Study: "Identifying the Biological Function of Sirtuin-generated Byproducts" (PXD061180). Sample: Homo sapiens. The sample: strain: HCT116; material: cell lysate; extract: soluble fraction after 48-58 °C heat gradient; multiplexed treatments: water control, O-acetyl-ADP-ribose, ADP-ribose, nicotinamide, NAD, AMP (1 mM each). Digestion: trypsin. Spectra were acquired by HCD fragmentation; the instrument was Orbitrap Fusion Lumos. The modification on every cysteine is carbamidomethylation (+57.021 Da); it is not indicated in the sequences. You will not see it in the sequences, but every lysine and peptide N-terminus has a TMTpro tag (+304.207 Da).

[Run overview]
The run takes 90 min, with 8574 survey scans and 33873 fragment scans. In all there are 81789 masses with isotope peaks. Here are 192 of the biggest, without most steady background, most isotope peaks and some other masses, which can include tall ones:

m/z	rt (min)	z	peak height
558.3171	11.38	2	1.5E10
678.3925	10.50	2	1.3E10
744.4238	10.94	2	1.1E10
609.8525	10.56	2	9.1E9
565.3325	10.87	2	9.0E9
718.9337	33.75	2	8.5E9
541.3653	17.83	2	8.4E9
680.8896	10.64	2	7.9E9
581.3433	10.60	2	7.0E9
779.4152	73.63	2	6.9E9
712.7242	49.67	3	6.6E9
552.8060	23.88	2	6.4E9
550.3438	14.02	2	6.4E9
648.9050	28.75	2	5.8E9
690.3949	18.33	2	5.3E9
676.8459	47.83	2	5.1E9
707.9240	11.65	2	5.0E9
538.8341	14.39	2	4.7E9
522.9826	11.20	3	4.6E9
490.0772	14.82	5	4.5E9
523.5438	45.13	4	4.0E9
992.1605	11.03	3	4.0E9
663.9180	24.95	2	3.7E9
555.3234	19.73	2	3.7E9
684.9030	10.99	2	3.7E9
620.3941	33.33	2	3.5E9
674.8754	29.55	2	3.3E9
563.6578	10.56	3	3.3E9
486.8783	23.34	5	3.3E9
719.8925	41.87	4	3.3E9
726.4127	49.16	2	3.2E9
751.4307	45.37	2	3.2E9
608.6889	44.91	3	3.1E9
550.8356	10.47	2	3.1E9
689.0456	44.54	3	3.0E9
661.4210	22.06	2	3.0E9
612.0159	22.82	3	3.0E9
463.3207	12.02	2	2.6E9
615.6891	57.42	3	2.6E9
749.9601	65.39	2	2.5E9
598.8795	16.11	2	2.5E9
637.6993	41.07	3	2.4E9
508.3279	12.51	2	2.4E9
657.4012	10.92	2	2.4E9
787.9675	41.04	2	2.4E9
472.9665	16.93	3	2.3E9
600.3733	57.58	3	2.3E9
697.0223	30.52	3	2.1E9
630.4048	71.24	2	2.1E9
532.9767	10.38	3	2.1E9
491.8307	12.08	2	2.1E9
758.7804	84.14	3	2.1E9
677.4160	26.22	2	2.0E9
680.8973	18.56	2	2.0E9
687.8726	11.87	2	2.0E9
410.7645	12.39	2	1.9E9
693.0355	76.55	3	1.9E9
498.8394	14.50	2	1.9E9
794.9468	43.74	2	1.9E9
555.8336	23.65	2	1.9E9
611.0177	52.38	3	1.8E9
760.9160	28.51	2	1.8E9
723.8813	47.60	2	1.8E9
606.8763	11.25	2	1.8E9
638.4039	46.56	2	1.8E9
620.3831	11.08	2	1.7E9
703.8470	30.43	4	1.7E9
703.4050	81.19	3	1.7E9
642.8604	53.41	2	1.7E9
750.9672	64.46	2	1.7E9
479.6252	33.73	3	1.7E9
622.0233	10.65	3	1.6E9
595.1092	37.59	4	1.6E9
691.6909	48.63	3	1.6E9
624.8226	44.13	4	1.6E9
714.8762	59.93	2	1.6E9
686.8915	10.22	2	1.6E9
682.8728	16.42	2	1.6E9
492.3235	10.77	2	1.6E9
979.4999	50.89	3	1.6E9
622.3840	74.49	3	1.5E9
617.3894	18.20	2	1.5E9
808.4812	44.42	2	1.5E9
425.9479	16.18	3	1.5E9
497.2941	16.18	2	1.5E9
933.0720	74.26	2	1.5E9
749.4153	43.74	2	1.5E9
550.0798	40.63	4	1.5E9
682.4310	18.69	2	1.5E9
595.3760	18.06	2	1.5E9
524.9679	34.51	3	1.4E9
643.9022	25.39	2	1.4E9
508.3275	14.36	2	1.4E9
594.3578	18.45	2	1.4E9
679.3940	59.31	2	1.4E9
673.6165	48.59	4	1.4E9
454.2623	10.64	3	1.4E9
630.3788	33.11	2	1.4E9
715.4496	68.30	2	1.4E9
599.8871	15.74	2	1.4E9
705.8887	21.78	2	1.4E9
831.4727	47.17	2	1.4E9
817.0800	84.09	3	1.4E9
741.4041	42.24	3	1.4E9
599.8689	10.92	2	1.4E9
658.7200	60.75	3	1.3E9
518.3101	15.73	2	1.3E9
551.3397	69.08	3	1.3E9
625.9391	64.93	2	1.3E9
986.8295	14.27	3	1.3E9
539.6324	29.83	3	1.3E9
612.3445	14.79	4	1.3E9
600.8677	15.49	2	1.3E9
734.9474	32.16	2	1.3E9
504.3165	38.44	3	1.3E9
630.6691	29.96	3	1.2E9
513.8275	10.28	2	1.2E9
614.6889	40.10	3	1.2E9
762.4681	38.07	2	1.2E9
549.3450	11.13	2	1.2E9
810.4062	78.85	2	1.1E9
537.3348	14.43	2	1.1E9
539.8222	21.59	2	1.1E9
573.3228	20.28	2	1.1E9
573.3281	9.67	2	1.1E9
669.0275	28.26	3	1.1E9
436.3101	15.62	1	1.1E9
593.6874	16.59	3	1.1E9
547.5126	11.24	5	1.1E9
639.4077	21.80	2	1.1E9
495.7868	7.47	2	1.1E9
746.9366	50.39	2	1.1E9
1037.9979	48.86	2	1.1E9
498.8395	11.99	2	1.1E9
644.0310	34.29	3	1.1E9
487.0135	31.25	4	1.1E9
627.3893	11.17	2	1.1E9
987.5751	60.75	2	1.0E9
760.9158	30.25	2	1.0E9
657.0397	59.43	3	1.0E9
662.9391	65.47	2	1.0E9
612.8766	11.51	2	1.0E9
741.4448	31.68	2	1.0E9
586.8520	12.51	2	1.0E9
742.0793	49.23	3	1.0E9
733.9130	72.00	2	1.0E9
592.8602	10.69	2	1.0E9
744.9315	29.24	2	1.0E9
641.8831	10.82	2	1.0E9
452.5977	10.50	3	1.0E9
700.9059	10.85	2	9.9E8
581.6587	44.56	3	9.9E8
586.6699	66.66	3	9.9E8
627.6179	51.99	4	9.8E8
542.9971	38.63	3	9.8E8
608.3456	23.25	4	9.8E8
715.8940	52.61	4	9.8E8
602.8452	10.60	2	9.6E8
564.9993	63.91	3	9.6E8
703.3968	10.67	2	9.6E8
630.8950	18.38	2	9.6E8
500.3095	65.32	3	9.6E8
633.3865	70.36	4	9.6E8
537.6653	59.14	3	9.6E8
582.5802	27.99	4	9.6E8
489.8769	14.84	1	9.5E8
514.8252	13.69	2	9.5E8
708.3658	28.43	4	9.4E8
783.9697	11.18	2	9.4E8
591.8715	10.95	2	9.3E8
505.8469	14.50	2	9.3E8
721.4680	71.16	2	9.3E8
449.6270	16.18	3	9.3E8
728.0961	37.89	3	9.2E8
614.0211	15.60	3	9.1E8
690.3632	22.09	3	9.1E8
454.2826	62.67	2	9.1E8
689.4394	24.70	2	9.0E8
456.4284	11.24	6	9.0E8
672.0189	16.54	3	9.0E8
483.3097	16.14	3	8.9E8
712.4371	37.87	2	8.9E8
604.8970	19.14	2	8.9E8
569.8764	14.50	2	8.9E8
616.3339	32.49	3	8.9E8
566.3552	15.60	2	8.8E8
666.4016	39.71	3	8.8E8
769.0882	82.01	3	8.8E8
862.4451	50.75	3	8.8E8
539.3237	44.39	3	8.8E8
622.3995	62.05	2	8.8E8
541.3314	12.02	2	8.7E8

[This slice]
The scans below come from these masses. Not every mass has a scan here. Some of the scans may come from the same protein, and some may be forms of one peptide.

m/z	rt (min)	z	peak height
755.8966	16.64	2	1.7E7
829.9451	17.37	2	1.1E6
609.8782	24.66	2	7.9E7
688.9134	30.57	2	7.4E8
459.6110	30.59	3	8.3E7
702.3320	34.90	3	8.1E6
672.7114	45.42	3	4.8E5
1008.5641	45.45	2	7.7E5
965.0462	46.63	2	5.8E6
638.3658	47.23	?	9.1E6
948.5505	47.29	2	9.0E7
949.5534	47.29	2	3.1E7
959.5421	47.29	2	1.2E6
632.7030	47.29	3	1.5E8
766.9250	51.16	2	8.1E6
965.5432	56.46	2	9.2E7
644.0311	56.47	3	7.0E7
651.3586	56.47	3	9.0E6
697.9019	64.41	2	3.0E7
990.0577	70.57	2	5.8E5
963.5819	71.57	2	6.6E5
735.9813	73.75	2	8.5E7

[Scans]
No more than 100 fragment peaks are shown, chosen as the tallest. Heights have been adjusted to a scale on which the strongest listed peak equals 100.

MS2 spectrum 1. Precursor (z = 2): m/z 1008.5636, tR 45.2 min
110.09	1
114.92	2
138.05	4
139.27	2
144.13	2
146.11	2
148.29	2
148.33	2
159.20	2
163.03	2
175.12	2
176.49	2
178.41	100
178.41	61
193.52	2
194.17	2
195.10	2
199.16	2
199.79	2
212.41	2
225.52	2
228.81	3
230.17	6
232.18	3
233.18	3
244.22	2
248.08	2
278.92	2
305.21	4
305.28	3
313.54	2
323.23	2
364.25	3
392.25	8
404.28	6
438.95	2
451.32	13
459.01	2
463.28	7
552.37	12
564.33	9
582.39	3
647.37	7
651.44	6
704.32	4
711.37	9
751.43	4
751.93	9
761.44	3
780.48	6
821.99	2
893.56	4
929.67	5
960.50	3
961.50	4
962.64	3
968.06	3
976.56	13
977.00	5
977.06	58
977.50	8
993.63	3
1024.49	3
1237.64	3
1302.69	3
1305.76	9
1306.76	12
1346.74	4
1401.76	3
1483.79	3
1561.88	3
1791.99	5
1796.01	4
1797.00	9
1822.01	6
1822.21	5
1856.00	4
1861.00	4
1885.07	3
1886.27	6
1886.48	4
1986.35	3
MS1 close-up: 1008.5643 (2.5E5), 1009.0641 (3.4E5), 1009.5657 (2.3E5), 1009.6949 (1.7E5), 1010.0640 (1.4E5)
Call: SATM(+15.99)PTDVLEVTK (prob. 99%)
Protein: Eukaryotic initiation factor 4A-II (EIF4A2, Q14240)
Peak annotations:
tag ion 305.21
a1 364.25
b1 392.25
y1 451.32
b2 463.28
y2 552.37
b3 564.33
b4-CH4SO 647.37
y3 651.44
b4 711.37
y4 780.48
y5 893.56
b7-CH4SO 960.50
b7-CH4SO 13C 961.50
p-CH4SO^2 976.56
b7 1024.49
y9 1305.76
y9 13C 1306.76

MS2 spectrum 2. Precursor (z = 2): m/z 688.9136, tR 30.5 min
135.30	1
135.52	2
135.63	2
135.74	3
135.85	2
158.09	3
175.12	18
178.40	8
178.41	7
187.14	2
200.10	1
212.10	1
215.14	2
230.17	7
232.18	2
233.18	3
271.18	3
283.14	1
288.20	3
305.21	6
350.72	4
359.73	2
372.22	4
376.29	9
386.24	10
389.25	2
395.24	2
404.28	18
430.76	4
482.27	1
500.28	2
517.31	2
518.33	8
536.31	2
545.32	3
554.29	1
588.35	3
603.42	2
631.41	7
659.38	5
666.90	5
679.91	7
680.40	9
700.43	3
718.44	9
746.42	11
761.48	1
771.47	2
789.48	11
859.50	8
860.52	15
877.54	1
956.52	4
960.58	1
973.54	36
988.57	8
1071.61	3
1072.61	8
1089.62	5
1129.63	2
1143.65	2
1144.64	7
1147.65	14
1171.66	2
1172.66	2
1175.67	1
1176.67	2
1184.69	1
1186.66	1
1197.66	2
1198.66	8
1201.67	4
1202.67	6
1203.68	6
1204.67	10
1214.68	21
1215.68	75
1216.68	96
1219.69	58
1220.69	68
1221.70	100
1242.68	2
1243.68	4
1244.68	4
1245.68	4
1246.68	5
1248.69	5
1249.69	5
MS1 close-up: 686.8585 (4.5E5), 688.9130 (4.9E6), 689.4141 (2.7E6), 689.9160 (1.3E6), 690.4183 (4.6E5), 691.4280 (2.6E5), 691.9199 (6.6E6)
Call: VNLSAAQTLR (prob. 99%)
Protein: Programmed cell death protein 10 (PDCD10, Q9BUL8)
Peak annotations:
y1-NH3 158.09
y1 175.12
y2-NH3 271.18
y2 288.20
tag ion 305.21
y3-NH3 372.22
a1 376.29
y3 389.25
b1 404.28
y4-NH3 500.28
y4 517.31
b2 518.33
y5 588.35
a3 603.42
b3 631.41
y6 659.38
p-H2O^2 679.91
p-NH3^2 680.40
b4-H2O 700.43
b4 718.44
y7 746.42
a5 761.48
b5-H2O 771.47
b5 789.48
y8 859.50
b6 860.52
y9-NH3 956.52
a7 960.58
y9 973.54
b7 988.57
b8-H2O 1071.61
b8 1089.62
b9-H2O 1184.69

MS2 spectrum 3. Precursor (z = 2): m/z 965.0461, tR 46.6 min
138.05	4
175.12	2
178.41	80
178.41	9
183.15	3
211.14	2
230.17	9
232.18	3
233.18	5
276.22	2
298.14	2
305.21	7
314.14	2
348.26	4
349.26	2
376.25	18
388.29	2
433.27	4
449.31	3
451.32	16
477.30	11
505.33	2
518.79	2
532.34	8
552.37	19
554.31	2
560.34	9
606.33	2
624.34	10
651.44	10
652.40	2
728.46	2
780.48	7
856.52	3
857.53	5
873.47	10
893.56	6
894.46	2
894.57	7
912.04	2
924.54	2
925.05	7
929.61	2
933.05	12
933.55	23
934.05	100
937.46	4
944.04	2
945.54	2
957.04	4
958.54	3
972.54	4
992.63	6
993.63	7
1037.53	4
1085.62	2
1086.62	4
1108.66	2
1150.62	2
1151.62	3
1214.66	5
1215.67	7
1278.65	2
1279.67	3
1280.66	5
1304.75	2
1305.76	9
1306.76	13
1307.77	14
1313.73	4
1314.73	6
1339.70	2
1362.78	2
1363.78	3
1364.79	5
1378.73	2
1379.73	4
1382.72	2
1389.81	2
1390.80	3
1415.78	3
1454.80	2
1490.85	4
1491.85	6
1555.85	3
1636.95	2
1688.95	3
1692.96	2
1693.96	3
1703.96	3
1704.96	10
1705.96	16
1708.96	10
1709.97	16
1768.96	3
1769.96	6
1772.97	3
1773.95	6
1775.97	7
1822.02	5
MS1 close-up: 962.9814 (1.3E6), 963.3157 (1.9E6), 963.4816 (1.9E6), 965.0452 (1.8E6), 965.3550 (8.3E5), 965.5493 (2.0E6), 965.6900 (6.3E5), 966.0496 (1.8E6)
Compared with scan 1, this peptide measures about 87.03 Da lighter. Recurring here: that scan's y1, y2, y3, y4, y5 and y9. Shifted by that mass: that scan's b2 to 376.25 (b1 here), b3 to 477.30 (b2 here), b4 to 624.34 (b3 here), b7 to 937.46 (b6 here).
Call: ATM(+15.99)PTDVLEVTK (prob. 99%)
Protein: Eukaryotic initiation factor 4A-II (EIF4A2, Q14240)
Peak annotations:
tag ion 305.21
a1 348.26
b1 376.25
a2 449.31
y1 451.32
b2 477.30
y2 552.37
b3-CH4SO 560.34
b3-H2O 606.33
b3 624.34
y3 651.44
y4 780.48
b6-CH4SO 873.47
y5 893.56
p-CH4SO^2 933.05
p-CH4SO^2 13C 933.55
b6 937.46
b7-CH4SO 972.54
y6 992.63
y6 13C 993.63
b8-CH4SO 1085.62
b9-CH4SO 1214.66
b9 1278.65
b9 13C 1279.67
y9 1305.76
y9 13C 1306.76
y9 13C2 1307.77
b10-CH4SO 1313.73
b10-CH4SO 13C 1314.73

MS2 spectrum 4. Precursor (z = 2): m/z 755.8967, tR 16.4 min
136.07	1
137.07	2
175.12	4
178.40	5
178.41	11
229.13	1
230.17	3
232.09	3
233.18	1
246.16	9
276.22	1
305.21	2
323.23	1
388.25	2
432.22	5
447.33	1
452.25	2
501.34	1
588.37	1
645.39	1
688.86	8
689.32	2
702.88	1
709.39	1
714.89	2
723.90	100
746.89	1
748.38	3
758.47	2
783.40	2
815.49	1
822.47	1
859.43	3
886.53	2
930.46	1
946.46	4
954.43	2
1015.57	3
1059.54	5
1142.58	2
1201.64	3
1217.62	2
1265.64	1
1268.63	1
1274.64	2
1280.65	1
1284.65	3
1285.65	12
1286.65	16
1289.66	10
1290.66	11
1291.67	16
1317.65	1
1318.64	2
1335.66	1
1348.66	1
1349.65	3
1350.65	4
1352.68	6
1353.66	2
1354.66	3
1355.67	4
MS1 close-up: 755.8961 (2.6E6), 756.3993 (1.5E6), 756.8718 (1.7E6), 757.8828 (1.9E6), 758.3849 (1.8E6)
Call: M(+15.99)LSGIGAEGEAR (prob. 90%)
Protein: Chromatin assembly factor 1 subunit B (CHAF1B, Q13112)
Peak annotations:
y1 175.12
y2-NH3 229.13
y2 246.16
tag ion 305.21
y4 432.22
b1 452.25
b2-CH4SO 501.34
b3-CH4SO 588.37
b4-CH4SO 645.39
y7 689.32
b4 709.39
p-CH4SO^2 723.90
p-H2O^2 746.89
b5-CH4SO 758.47
b6-CH4SO 815.49
b5 822.47
y9 859.43
b7-CH4SO 886.53
y10 946.46
b8-CH4SO 1015.57
y11 1059.54
b10-CH4SO 1201.64
b10 1265.64

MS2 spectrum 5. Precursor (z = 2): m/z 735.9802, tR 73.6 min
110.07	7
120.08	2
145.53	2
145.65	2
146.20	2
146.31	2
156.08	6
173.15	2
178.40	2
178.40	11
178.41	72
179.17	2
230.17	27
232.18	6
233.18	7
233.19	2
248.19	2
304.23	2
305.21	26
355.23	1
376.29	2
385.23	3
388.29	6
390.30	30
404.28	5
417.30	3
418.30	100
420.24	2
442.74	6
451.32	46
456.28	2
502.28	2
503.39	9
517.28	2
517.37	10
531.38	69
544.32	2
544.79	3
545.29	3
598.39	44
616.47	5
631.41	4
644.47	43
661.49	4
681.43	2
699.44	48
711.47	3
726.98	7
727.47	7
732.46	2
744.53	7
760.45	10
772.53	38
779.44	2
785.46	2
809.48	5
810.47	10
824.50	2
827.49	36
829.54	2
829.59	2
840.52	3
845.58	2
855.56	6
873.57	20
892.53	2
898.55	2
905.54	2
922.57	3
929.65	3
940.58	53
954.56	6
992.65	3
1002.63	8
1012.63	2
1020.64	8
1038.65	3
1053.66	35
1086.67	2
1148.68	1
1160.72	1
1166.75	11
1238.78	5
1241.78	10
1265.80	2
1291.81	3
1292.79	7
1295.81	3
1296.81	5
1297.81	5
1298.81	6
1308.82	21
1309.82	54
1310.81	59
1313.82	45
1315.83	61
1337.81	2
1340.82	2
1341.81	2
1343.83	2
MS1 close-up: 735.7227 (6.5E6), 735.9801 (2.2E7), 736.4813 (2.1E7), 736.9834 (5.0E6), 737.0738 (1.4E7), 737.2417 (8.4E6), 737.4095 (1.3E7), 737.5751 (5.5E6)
Call: LILQTFK (prob. 99%)
Protein: Programmed cell death protein 10 (PDCD10, Q9BUL8)
Peak annotations:
immonium F 120.08
tag ion 305.21
int(ILQ) 355.23
a1 390.30
b1 418.30
y1 451.32
int(ILQT) 456.28
a2 503.39
b2 531.38
y2 598.39
a3 616.47
b3 644.47
y3-H2O 681.43
y3 699.44
p-H2O^2 726.98
p-NH3^2 727.47
a4 744.53
b4 772.53
y4-H2O 809.48
y4-NH3 810.47
y4 827.49
a5 845.58
b5-H2O 855.56
b5 873.57
y5-H2O 922.57
y5 940.58
a6 992.65
b6-H2O 1002.63
b6 1020.64
y6 1053.66

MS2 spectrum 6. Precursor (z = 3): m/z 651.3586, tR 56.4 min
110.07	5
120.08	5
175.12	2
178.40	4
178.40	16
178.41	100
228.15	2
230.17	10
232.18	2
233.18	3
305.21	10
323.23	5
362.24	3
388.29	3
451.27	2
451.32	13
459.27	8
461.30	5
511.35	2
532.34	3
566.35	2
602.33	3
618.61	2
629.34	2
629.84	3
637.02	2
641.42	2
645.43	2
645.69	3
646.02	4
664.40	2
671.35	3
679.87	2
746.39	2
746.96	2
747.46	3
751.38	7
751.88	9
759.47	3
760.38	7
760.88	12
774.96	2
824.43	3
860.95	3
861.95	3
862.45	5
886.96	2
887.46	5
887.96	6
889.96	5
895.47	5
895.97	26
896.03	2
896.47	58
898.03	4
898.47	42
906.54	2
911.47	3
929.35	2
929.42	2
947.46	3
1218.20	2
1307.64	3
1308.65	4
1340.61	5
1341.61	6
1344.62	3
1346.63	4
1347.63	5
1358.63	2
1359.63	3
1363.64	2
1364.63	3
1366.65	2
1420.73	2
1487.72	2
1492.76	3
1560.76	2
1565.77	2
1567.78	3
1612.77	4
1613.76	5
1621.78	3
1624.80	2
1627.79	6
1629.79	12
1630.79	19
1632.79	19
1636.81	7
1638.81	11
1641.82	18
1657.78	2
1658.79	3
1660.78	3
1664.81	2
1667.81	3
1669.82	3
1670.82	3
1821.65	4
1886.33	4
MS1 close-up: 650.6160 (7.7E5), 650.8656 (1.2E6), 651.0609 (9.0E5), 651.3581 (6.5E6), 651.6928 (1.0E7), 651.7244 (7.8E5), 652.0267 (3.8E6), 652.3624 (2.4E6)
Call: GVAINFVTEEDK and a sodium ion in place of a proton (+21.982 Da), position not fixed by the fragments (prob. 40%)
Protein: Eukaryotic initiation factor 4A-II (EIF4A2, Q14240), if the peptide is right
Peak annotations:
immonium F 120.08
tag ion 305.21
b1 362.24
y1 451.32
b2 461.30
b3 532.34
y2 566.35
b4 645.43
p-NH3^3 645.69
p-NH3^3 13C 646.02
y10^2 746.39
b5 759.47
b6 906.54
y5 947.46
y8 1307.64
y8 13C 1308.65
y9 1420.73

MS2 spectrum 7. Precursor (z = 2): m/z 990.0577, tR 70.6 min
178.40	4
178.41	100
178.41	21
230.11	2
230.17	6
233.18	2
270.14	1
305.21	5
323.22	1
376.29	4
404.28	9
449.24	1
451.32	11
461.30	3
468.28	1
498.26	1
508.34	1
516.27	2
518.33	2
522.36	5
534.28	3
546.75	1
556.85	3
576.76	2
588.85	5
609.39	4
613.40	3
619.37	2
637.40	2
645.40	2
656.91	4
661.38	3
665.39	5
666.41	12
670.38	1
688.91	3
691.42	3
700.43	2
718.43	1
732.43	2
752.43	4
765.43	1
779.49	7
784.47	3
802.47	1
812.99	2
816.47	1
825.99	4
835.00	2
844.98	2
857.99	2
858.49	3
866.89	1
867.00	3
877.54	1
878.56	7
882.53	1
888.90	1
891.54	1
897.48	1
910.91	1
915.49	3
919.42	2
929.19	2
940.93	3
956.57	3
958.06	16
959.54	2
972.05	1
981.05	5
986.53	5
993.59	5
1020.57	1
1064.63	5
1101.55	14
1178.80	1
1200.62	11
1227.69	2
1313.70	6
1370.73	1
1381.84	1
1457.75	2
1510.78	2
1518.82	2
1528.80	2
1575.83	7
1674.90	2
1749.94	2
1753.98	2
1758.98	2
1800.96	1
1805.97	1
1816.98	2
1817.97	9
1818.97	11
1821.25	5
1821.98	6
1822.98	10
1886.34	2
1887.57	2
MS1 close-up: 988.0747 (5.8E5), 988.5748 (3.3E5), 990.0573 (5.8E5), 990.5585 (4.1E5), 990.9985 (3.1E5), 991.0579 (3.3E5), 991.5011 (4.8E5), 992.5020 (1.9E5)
Call: VGGFSYADVLGSAK (prob. 99%)
Protein: Phosphoribosylformylglycinamidine synthase (PFAS, O15067)
Peak annotations:
tag ion 305.21
a1 376.29
b1 404.28
y1 451.32
b2 461.30
b3 518.33
y2 522.36
y3 609.39
a4 637.40
b4 665.39
y4 666.41
b5 752.43
y5 779.49
y6 878.56
b6-H2O 897.48
b6 915.49
p-H2O^2 981.05
b7 986.53
y7 993.59
y8 1064.63
b8 1101.55
b9 1200.62
y9 1227.69
b10 1313.70
b11 1370.73
b12 1457.75
b13-H2O 1510.78
y12 1518.82
b13 1528.80
y13 1575.83

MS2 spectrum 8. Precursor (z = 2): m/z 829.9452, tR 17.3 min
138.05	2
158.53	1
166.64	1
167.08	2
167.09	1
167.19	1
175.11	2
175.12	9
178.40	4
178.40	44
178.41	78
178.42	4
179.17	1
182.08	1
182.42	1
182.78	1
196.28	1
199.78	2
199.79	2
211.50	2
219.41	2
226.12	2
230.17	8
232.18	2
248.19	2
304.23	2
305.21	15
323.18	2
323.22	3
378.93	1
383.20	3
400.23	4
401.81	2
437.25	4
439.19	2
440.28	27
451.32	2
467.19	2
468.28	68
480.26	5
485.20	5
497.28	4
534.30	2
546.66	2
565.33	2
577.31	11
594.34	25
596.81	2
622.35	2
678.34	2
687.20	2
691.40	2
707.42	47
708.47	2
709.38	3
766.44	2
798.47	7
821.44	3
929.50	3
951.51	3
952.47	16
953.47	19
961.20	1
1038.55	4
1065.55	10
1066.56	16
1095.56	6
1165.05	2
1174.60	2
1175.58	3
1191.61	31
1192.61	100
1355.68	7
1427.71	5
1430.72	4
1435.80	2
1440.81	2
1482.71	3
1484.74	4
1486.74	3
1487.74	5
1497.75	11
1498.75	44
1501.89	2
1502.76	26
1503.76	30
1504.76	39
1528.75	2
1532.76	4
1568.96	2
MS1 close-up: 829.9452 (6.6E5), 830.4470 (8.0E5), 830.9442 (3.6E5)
Call: YPGSGADLPPPQR (prob. 99%)
Protein: BRISC complex subunit Abraxas 2 (ABRAXAS2, Q15018)
Peak annotations:
y1 175.12
tag ion 305.21
y3-NH3 383.20
y3 400.23
a1 440.28
b1 468.28
y4-NH3 480.26
int(PGSGAD) 485.20
y4 497.28
b2 565.33
y5-NH3 577.31
y5 594.34
b3 622.35
y6 707.42
b4 709.38
b7 952.47
b7 13C 953.47
b8 1065.55
y12 1191.61

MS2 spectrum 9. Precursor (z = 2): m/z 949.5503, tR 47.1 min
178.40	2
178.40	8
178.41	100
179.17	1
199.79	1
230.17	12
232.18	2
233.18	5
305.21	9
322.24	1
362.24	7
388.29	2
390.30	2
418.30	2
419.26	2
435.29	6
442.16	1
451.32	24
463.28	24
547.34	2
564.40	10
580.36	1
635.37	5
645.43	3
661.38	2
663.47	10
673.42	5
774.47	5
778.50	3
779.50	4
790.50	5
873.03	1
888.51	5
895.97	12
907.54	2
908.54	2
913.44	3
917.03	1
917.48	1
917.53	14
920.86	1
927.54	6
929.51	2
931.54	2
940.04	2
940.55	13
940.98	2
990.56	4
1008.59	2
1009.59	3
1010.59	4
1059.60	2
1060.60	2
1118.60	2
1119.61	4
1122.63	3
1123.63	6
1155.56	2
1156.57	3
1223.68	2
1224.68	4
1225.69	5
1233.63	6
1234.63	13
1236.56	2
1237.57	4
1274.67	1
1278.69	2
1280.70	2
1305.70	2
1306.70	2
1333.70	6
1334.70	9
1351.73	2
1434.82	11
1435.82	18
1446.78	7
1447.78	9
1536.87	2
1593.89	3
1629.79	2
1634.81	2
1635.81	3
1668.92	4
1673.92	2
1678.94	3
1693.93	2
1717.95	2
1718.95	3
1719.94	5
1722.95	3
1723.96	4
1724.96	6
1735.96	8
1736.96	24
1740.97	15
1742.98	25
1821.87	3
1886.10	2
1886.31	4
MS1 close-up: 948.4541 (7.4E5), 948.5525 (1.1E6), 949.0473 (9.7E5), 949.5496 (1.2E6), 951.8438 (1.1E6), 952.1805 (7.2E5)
Call: GTPLTNTEDVLK via the M+2 peak (prob. 98%)
Protein: DNA-directed RNA polymerase III subunit RPC7 (POLR3G, O15318)
Peak annotations:
tag ion 305.21
b1 362.24
a2 435.29
y1 451.32
b2 463.28
y2 564.40
a4 645.43
y3 663.47
b4 673.42
b5 774.47
y4 778.50
y4 13C 779.50
b6 888.51
y5 907.54
y5 13C 908.54
p-NH3^2 940.04
p-NH3^2 13C 940.55
y6 1008.59
y6 13C 1009.59
y6 13C2 1010.59
b8 1118.60
b8 13C 1119.61
y7 1122.63
y7 13C 1123.63
y8 1223.68
y8 13C 1224.68
y8 13C2 1225.69
b9 1233.63
b9 13C 1234.63

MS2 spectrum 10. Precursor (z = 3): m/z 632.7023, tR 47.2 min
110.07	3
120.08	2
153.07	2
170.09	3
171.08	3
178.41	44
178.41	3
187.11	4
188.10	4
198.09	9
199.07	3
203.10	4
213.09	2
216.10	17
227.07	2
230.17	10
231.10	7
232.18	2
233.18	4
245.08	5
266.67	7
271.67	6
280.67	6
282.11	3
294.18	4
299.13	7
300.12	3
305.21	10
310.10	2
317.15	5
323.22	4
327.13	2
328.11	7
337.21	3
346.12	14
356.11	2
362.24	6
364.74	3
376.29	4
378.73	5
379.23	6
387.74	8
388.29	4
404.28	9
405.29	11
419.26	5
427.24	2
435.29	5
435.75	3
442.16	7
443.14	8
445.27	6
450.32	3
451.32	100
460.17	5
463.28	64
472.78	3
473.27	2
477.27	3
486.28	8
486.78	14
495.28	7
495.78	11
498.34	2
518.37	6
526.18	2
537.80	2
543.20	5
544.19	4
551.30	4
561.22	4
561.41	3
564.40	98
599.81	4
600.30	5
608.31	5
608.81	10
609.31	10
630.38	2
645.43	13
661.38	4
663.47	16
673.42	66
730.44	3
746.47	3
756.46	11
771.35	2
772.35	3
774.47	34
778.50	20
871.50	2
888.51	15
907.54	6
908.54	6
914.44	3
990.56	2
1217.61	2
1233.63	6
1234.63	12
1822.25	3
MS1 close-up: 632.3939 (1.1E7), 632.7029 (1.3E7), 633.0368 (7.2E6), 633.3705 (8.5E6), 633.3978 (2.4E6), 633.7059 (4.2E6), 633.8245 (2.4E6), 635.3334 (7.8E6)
Call: GTPLTNTEDVLK (prob. 99%)
Protein: DNA-directed RNA polymerase III subunit RPC7 (POLR3G, O15318)
Peak annotations:
int(TN-CO) 188.10
int(TN-H2O) 198.09
int(TE-CO) 203.10
int(TE-H2O) 213.09
int(TN) 216.10
int(ED-H2O) 227.07
int(TE) 231.10
int(ED) 245.08
int(TNT-H2O) 299.13
tag ion 305.21
int(TNT) 317.15
int(TED-H2O) 328.11
int(TED) 346.12
b1 362.24
a2 435.29
b2-H2O 445.27
y1 451.32
int(NTED) 460.17
b2 463.28
y2 564.40
a4 645.43
y3 663.47
b4 673.42
a5 746.47
b5-H2O 756.46
b5 774.47
y4 778.50
b6 888.51
y5 907.54
y5 13C 908.54
b9 1233.63

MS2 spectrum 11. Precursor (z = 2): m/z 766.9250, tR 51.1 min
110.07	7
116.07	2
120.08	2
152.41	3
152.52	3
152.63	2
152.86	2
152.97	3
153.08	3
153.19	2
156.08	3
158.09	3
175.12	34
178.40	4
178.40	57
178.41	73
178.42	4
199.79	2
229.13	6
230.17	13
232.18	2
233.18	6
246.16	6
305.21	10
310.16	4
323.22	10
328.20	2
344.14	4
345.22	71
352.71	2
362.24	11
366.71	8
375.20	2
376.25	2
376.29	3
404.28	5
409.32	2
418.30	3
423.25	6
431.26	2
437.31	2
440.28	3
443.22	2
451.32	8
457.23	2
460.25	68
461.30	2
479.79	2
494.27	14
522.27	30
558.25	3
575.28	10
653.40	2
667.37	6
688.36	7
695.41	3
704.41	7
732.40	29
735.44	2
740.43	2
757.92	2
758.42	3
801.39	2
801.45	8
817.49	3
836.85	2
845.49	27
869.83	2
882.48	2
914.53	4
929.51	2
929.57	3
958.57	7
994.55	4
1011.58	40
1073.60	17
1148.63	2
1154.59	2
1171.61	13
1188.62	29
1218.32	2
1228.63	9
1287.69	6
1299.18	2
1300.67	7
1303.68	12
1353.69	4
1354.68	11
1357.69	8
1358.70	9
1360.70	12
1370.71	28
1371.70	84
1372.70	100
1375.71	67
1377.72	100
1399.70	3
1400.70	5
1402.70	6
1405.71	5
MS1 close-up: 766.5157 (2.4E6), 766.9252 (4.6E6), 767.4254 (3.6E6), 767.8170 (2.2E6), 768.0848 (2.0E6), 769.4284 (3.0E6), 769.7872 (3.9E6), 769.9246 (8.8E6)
Call: GCPLLLDDVAR (prob. 99%)
Protein: Phosphoribosylformylglycinamidine synthase (PFAS, O15067)
Peak annotations:
y1-NH3 158.09
y1 175.12
y2-NH3 229.13
y2 246.16
tag ion 305.21
y3-NH3 328.20
int(LDD) 344.14
y3 345.22
b1 362.24
int(PLLL) 437.31
y4-NH3 443.22
int(LLDD) 457.23
y4 460.25
a2 494.27
b2 522.27
y5-NH3 558.25
y5 575.28
int(PLLLDD) 667.37
y6 688.36
a4 704.41
b4 732.40
p-H2O^2 757.92
p-H2O^2 13C 758.42
y7 801.45
a5 817.49
b5 845.49
y8 914.53
b6 958.57
y9-NH3 994.55
y9 1011.58
b7 1073.60
y10-NH3 1154.59
y10 1171.61
b8 1188.62
b9 1287.69

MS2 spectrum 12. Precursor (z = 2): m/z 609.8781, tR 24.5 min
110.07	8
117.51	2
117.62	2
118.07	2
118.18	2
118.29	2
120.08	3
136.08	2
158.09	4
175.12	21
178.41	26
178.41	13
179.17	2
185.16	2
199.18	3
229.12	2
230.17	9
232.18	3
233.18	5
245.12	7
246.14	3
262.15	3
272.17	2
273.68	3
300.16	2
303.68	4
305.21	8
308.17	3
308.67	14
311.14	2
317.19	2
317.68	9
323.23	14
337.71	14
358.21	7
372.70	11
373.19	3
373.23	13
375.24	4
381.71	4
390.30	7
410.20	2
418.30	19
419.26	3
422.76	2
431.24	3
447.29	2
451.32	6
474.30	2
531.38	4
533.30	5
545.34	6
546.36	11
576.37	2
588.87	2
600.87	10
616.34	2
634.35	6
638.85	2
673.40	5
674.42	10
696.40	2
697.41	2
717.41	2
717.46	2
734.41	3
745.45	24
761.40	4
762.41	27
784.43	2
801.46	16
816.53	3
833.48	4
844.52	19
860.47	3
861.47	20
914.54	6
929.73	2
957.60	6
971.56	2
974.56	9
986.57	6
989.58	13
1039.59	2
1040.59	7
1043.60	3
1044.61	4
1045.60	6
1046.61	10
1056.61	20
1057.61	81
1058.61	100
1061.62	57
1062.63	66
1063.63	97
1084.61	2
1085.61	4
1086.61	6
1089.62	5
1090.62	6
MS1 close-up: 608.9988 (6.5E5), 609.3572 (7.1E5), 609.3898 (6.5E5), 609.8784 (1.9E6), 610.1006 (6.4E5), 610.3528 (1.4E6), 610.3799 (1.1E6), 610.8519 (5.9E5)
Call: LQQAVLSR (prob. 99%)
Protein: BRISC complex subunit Abraxas 2 (ABRAXAS2, Q15018)
Peak annotations:
y1-NH3 158.09
y1 175.12
y2-NH3 245.12
y2 262.15
tag ion 305.21
y3-NH3 358.21
y3 375.24
a1 390.30
b1 418.30
y4 474.30
y5 545.34
b2 546.36
p-H2O^2 600.87
y6 673.40
b3 674.42
a4 717.46
b4 745.45
y7-NH3 784.43
y7 801.46
a5 816.53
b5 844.52
b6 957.60

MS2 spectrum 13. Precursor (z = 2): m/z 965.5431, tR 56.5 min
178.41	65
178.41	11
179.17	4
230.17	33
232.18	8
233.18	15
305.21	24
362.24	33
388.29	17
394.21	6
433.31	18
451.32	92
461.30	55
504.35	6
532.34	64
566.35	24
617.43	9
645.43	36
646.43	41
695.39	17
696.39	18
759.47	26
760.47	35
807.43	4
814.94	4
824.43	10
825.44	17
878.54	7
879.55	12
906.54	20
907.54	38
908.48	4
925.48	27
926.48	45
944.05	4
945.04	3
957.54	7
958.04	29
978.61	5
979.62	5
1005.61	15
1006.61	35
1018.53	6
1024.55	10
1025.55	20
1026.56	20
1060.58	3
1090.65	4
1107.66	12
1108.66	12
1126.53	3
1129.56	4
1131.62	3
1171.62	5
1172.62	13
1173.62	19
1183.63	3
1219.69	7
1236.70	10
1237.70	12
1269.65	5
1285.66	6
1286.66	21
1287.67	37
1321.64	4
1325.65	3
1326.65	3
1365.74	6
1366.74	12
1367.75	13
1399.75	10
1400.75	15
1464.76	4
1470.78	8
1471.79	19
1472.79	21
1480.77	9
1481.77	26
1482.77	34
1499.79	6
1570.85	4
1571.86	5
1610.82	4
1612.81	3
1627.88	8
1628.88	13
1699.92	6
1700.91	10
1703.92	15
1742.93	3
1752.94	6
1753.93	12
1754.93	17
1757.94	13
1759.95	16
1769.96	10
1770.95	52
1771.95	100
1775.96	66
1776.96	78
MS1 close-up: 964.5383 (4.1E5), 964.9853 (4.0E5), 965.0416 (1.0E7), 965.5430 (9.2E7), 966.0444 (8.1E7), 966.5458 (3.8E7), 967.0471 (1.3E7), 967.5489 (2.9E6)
Call: GVAINFVTEEDK (prob. 99%)
Protein: Eukaryotic initiation factor 4A-II (EIF4A2, Q14240)
Peak annotations:
tag ion 305.21
b1 362.24
a2 433.31
y1 451.32
b2 461.30
a3 504.35
b3 532.34
y2 566.35
a4 617.43
b4 645.43
y3 695.39
b5 759.47
y4 824.43
a6 878.54
b6 906.54
y5 925.48
b7 1005.61
y6 1024.55
y7 1171.62
y8 1285.66

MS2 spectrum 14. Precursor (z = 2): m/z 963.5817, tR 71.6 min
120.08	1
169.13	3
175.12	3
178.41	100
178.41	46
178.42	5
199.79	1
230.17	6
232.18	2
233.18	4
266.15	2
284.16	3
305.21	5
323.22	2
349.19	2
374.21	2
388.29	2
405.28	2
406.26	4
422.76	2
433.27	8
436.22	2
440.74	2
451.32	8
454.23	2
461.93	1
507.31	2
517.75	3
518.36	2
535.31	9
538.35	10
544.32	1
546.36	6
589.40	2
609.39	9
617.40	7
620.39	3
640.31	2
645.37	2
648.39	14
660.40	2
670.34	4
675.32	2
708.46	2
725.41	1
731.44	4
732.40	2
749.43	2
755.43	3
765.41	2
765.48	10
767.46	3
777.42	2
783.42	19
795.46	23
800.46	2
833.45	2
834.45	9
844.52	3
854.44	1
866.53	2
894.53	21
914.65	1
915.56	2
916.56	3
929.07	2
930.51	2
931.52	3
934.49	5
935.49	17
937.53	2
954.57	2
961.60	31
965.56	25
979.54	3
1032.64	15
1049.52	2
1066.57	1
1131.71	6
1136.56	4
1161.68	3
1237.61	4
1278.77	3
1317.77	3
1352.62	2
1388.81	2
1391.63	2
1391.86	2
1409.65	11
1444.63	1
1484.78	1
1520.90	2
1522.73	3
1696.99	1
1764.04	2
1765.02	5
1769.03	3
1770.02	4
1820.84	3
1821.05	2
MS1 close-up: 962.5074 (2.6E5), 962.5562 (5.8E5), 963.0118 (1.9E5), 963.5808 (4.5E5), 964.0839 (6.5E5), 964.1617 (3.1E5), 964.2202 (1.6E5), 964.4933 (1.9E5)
Call: TELFVAPVGVASK (prob. 99%)
Protein: Ladinin-1 (LAD1, O00515)
Peak annotations:
immonium F 120.08
tag ion 305.21
b1 406.26
y1 451.32
a2 507.31
b2 535.31
y2 538.35
y3 609.39
a3 620.39
b3 648.39
y4 708.46
y5 765.48
a4 767.46
b4 795.46
a5 866.53
b5 894.53
p-H2O^2 954.57
y7 961.60
b6 965.56
y8 1032.64
y9 1131.71
b8 1161.68
y10 1278.77
b10 1317.77
b11 1388.81
y11 1391.86
y12 1520.90

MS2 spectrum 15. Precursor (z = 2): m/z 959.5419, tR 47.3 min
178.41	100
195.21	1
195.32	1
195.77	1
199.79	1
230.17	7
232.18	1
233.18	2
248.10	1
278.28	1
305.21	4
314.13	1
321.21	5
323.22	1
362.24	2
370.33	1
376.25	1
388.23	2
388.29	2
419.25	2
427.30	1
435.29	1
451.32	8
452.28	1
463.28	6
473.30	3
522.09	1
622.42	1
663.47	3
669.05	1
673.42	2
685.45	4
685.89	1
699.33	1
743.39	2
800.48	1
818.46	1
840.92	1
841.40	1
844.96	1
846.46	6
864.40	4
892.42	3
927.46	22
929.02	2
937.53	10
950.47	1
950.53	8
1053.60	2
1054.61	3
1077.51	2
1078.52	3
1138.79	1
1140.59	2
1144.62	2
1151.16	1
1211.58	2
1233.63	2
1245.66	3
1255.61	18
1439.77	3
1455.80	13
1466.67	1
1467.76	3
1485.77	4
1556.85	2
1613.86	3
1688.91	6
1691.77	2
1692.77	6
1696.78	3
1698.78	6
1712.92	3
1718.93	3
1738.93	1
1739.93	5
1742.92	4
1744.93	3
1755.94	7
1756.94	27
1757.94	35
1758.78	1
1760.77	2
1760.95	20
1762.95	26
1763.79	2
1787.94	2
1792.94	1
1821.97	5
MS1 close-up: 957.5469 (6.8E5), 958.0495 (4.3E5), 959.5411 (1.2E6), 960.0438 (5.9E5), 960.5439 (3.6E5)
Relative to scan 10, this peptide measures about 21.98 Da heavier. The peaks in common include that scan's b1, b2, b4, y1 and y3. Shifted by that mass: that scan's b9 to 1255.61, y4 to 800.48.
Call: GTPLTNTEDVLK, carrying a sodium ion in place of a proton (+21.982 Da) at an undetermined site (prob. 90%)
Protein: DNA-directed RNA polymerase III subunit RPC7 (POLR3G, O15318)
Peak annotations:
tag ion 305.21
b1 362.24
a2 435.29
y1 451.32
b2 463.28
y3 663.47
b4 673.42
y4 800.48
p-H2O^2 950.53
y7 1144.62
y8 1245.66
b9 1255.61
a11 1439.77
y10 1455.80
b11 1467.76
y11 1556.85

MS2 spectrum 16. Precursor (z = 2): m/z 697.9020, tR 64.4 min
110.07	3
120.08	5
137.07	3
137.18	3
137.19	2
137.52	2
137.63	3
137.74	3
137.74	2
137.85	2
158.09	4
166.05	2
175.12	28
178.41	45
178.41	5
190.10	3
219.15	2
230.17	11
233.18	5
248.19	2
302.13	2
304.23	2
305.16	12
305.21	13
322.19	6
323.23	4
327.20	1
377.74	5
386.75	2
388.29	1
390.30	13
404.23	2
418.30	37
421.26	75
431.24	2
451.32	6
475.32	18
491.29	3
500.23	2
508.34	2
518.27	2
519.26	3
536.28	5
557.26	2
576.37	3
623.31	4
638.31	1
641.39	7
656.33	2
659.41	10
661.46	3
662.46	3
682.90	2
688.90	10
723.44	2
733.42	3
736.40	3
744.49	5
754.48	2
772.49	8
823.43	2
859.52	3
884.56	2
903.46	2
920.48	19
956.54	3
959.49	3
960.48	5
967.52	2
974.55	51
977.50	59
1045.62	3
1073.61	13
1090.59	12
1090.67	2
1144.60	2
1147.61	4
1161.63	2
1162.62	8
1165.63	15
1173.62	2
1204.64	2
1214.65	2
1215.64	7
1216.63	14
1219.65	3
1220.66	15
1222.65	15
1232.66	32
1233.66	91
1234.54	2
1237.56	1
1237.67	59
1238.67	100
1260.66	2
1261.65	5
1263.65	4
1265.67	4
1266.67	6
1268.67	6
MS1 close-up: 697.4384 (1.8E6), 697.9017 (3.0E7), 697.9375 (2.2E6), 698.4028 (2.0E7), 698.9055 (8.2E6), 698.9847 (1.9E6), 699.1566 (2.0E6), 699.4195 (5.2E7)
Call: LGPSISDVFR (prob. 99%)
Protein: Neutral alpha-glucosidase AB (GANAB, Q14697)
Peak annotations:
immonium F 120.08
y1-NH3 158.09
y1 175.12
int(SDV) 302.13
y2-NH3 305.16
tag ion 305.21
y2 322.19
a1 390.30
y3-NH3 404.23
b1 418.30
y3 421.26
b2 475.32
int(PSISD) 500.23
y4-H2O 518.27
y4-NH3 519.26
y4 536.28
y5 623.31
b4-H2O 641.39
b4 659.41
p-H2O^2 688.90
y6 736.40
a5 744.49
b5-H2O 754.48
b5 772.49
y7 823.43
b6 859.52
y8-NH3 903.46
y8 920.48
b7-H2O 956.54
y9-H2O 959.49
y9-NH3 960.48
b7 974.55
y9 977.50
a8 1045.62
b8 1073.61

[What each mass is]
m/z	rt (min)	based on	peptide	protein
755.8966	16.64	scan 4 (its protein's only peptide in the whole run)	M(+15.99)LSGIGAEGEAR	CHAF1B (rests on one peptide)
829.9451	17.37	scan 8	YPGSGADLPPPQR	ABRAXAS2
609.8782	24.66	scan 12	LQQAVLSR	ABRAXAS2
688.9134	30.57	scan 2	VNLSAAQTLR	PDCD10
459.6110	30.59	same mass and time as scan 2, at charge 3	VNLSAAQTLR	PDCD10
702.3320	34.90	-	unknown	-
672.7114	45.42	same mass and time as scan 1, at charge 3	SATM(+15.99)PTDVLEVTK	EIF4A2
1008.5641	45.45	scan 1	SATM(+15.99)PTDVLEVTK	EIF4A2
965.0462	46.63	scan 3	ATM(+15.99)PTDVLEVTK	EIF4A2
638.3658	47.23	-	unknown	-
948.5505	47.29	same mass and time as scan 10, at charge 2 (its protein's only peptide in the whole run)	GTPLTNTEDVLK	POLR3G (rests on one peptide)
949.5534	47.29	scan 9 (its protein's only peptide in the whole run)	GTPLTNTEDVLK via the M+2 peak	POLR3G (rests on one peptide)
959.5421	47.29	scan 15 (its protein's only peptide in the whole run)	GTPLTNTEDVLK with a sodium ion in place of a proton (+21.982 Da); the site is not settled	POLR3G (rests on one peptide)
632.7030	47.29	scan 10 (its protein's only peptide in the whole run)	GTPLTNTEDVLK	POLR3G (rests on one peptide)
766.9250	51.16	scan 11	GCPLLLDDVAR	PFAS
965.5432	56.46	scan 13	GVAINFVTEEDK	EIF4A2
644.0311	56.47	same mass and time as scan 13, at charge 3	GVAINFVTEEDK	EIF4A2
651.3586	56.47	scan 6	GVAINFVTEEDK, carrying a sodium ion in place of a proton (+21.982 Da) at an undetermined site (only a guess)	EIF4A2, if the peptide is right
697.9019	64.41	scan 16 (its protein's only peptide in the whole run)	LGPSISDVFR	GANAB (rests on one peptide)
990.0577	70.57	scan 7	VGGFSYADVLGSAK	PFAS
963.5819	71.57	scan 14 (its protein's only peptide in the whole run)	TELFVAPVGVASK	LAD1 (rests on one peptide)
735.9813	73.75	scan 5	LILQTFK	PDCD10

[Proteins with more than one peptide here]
- Scans 1, 3 and 13: 3 peptides of Eukaryotic initiation factor 4A-II (EIF4A2, Q14240). These scans cover residues 214-226 and 371-382 of its 407 residues. Scan 6 may belong here too.
- Scans 2 and 5: 2 peptides of Programmed cell death protein 10 (PDCD10, Q9BUL8). These scans cover residues 36-45 and 203-209 of its 212 residues.
- Scans 7 and 11: 2 peptides of Phosphoribosylformylglycinamidine synthase (PFAS, O15067). These scans cover residues 65-75 and 1114-1127 of its 1338 residues.
- Scans 8 and 12: 2 peptides of BRISC complex subunit Abraxas 2 (ABRAXAS2, Q15018). These scans cover residues 261-268 and 351-363 of its 415 residues.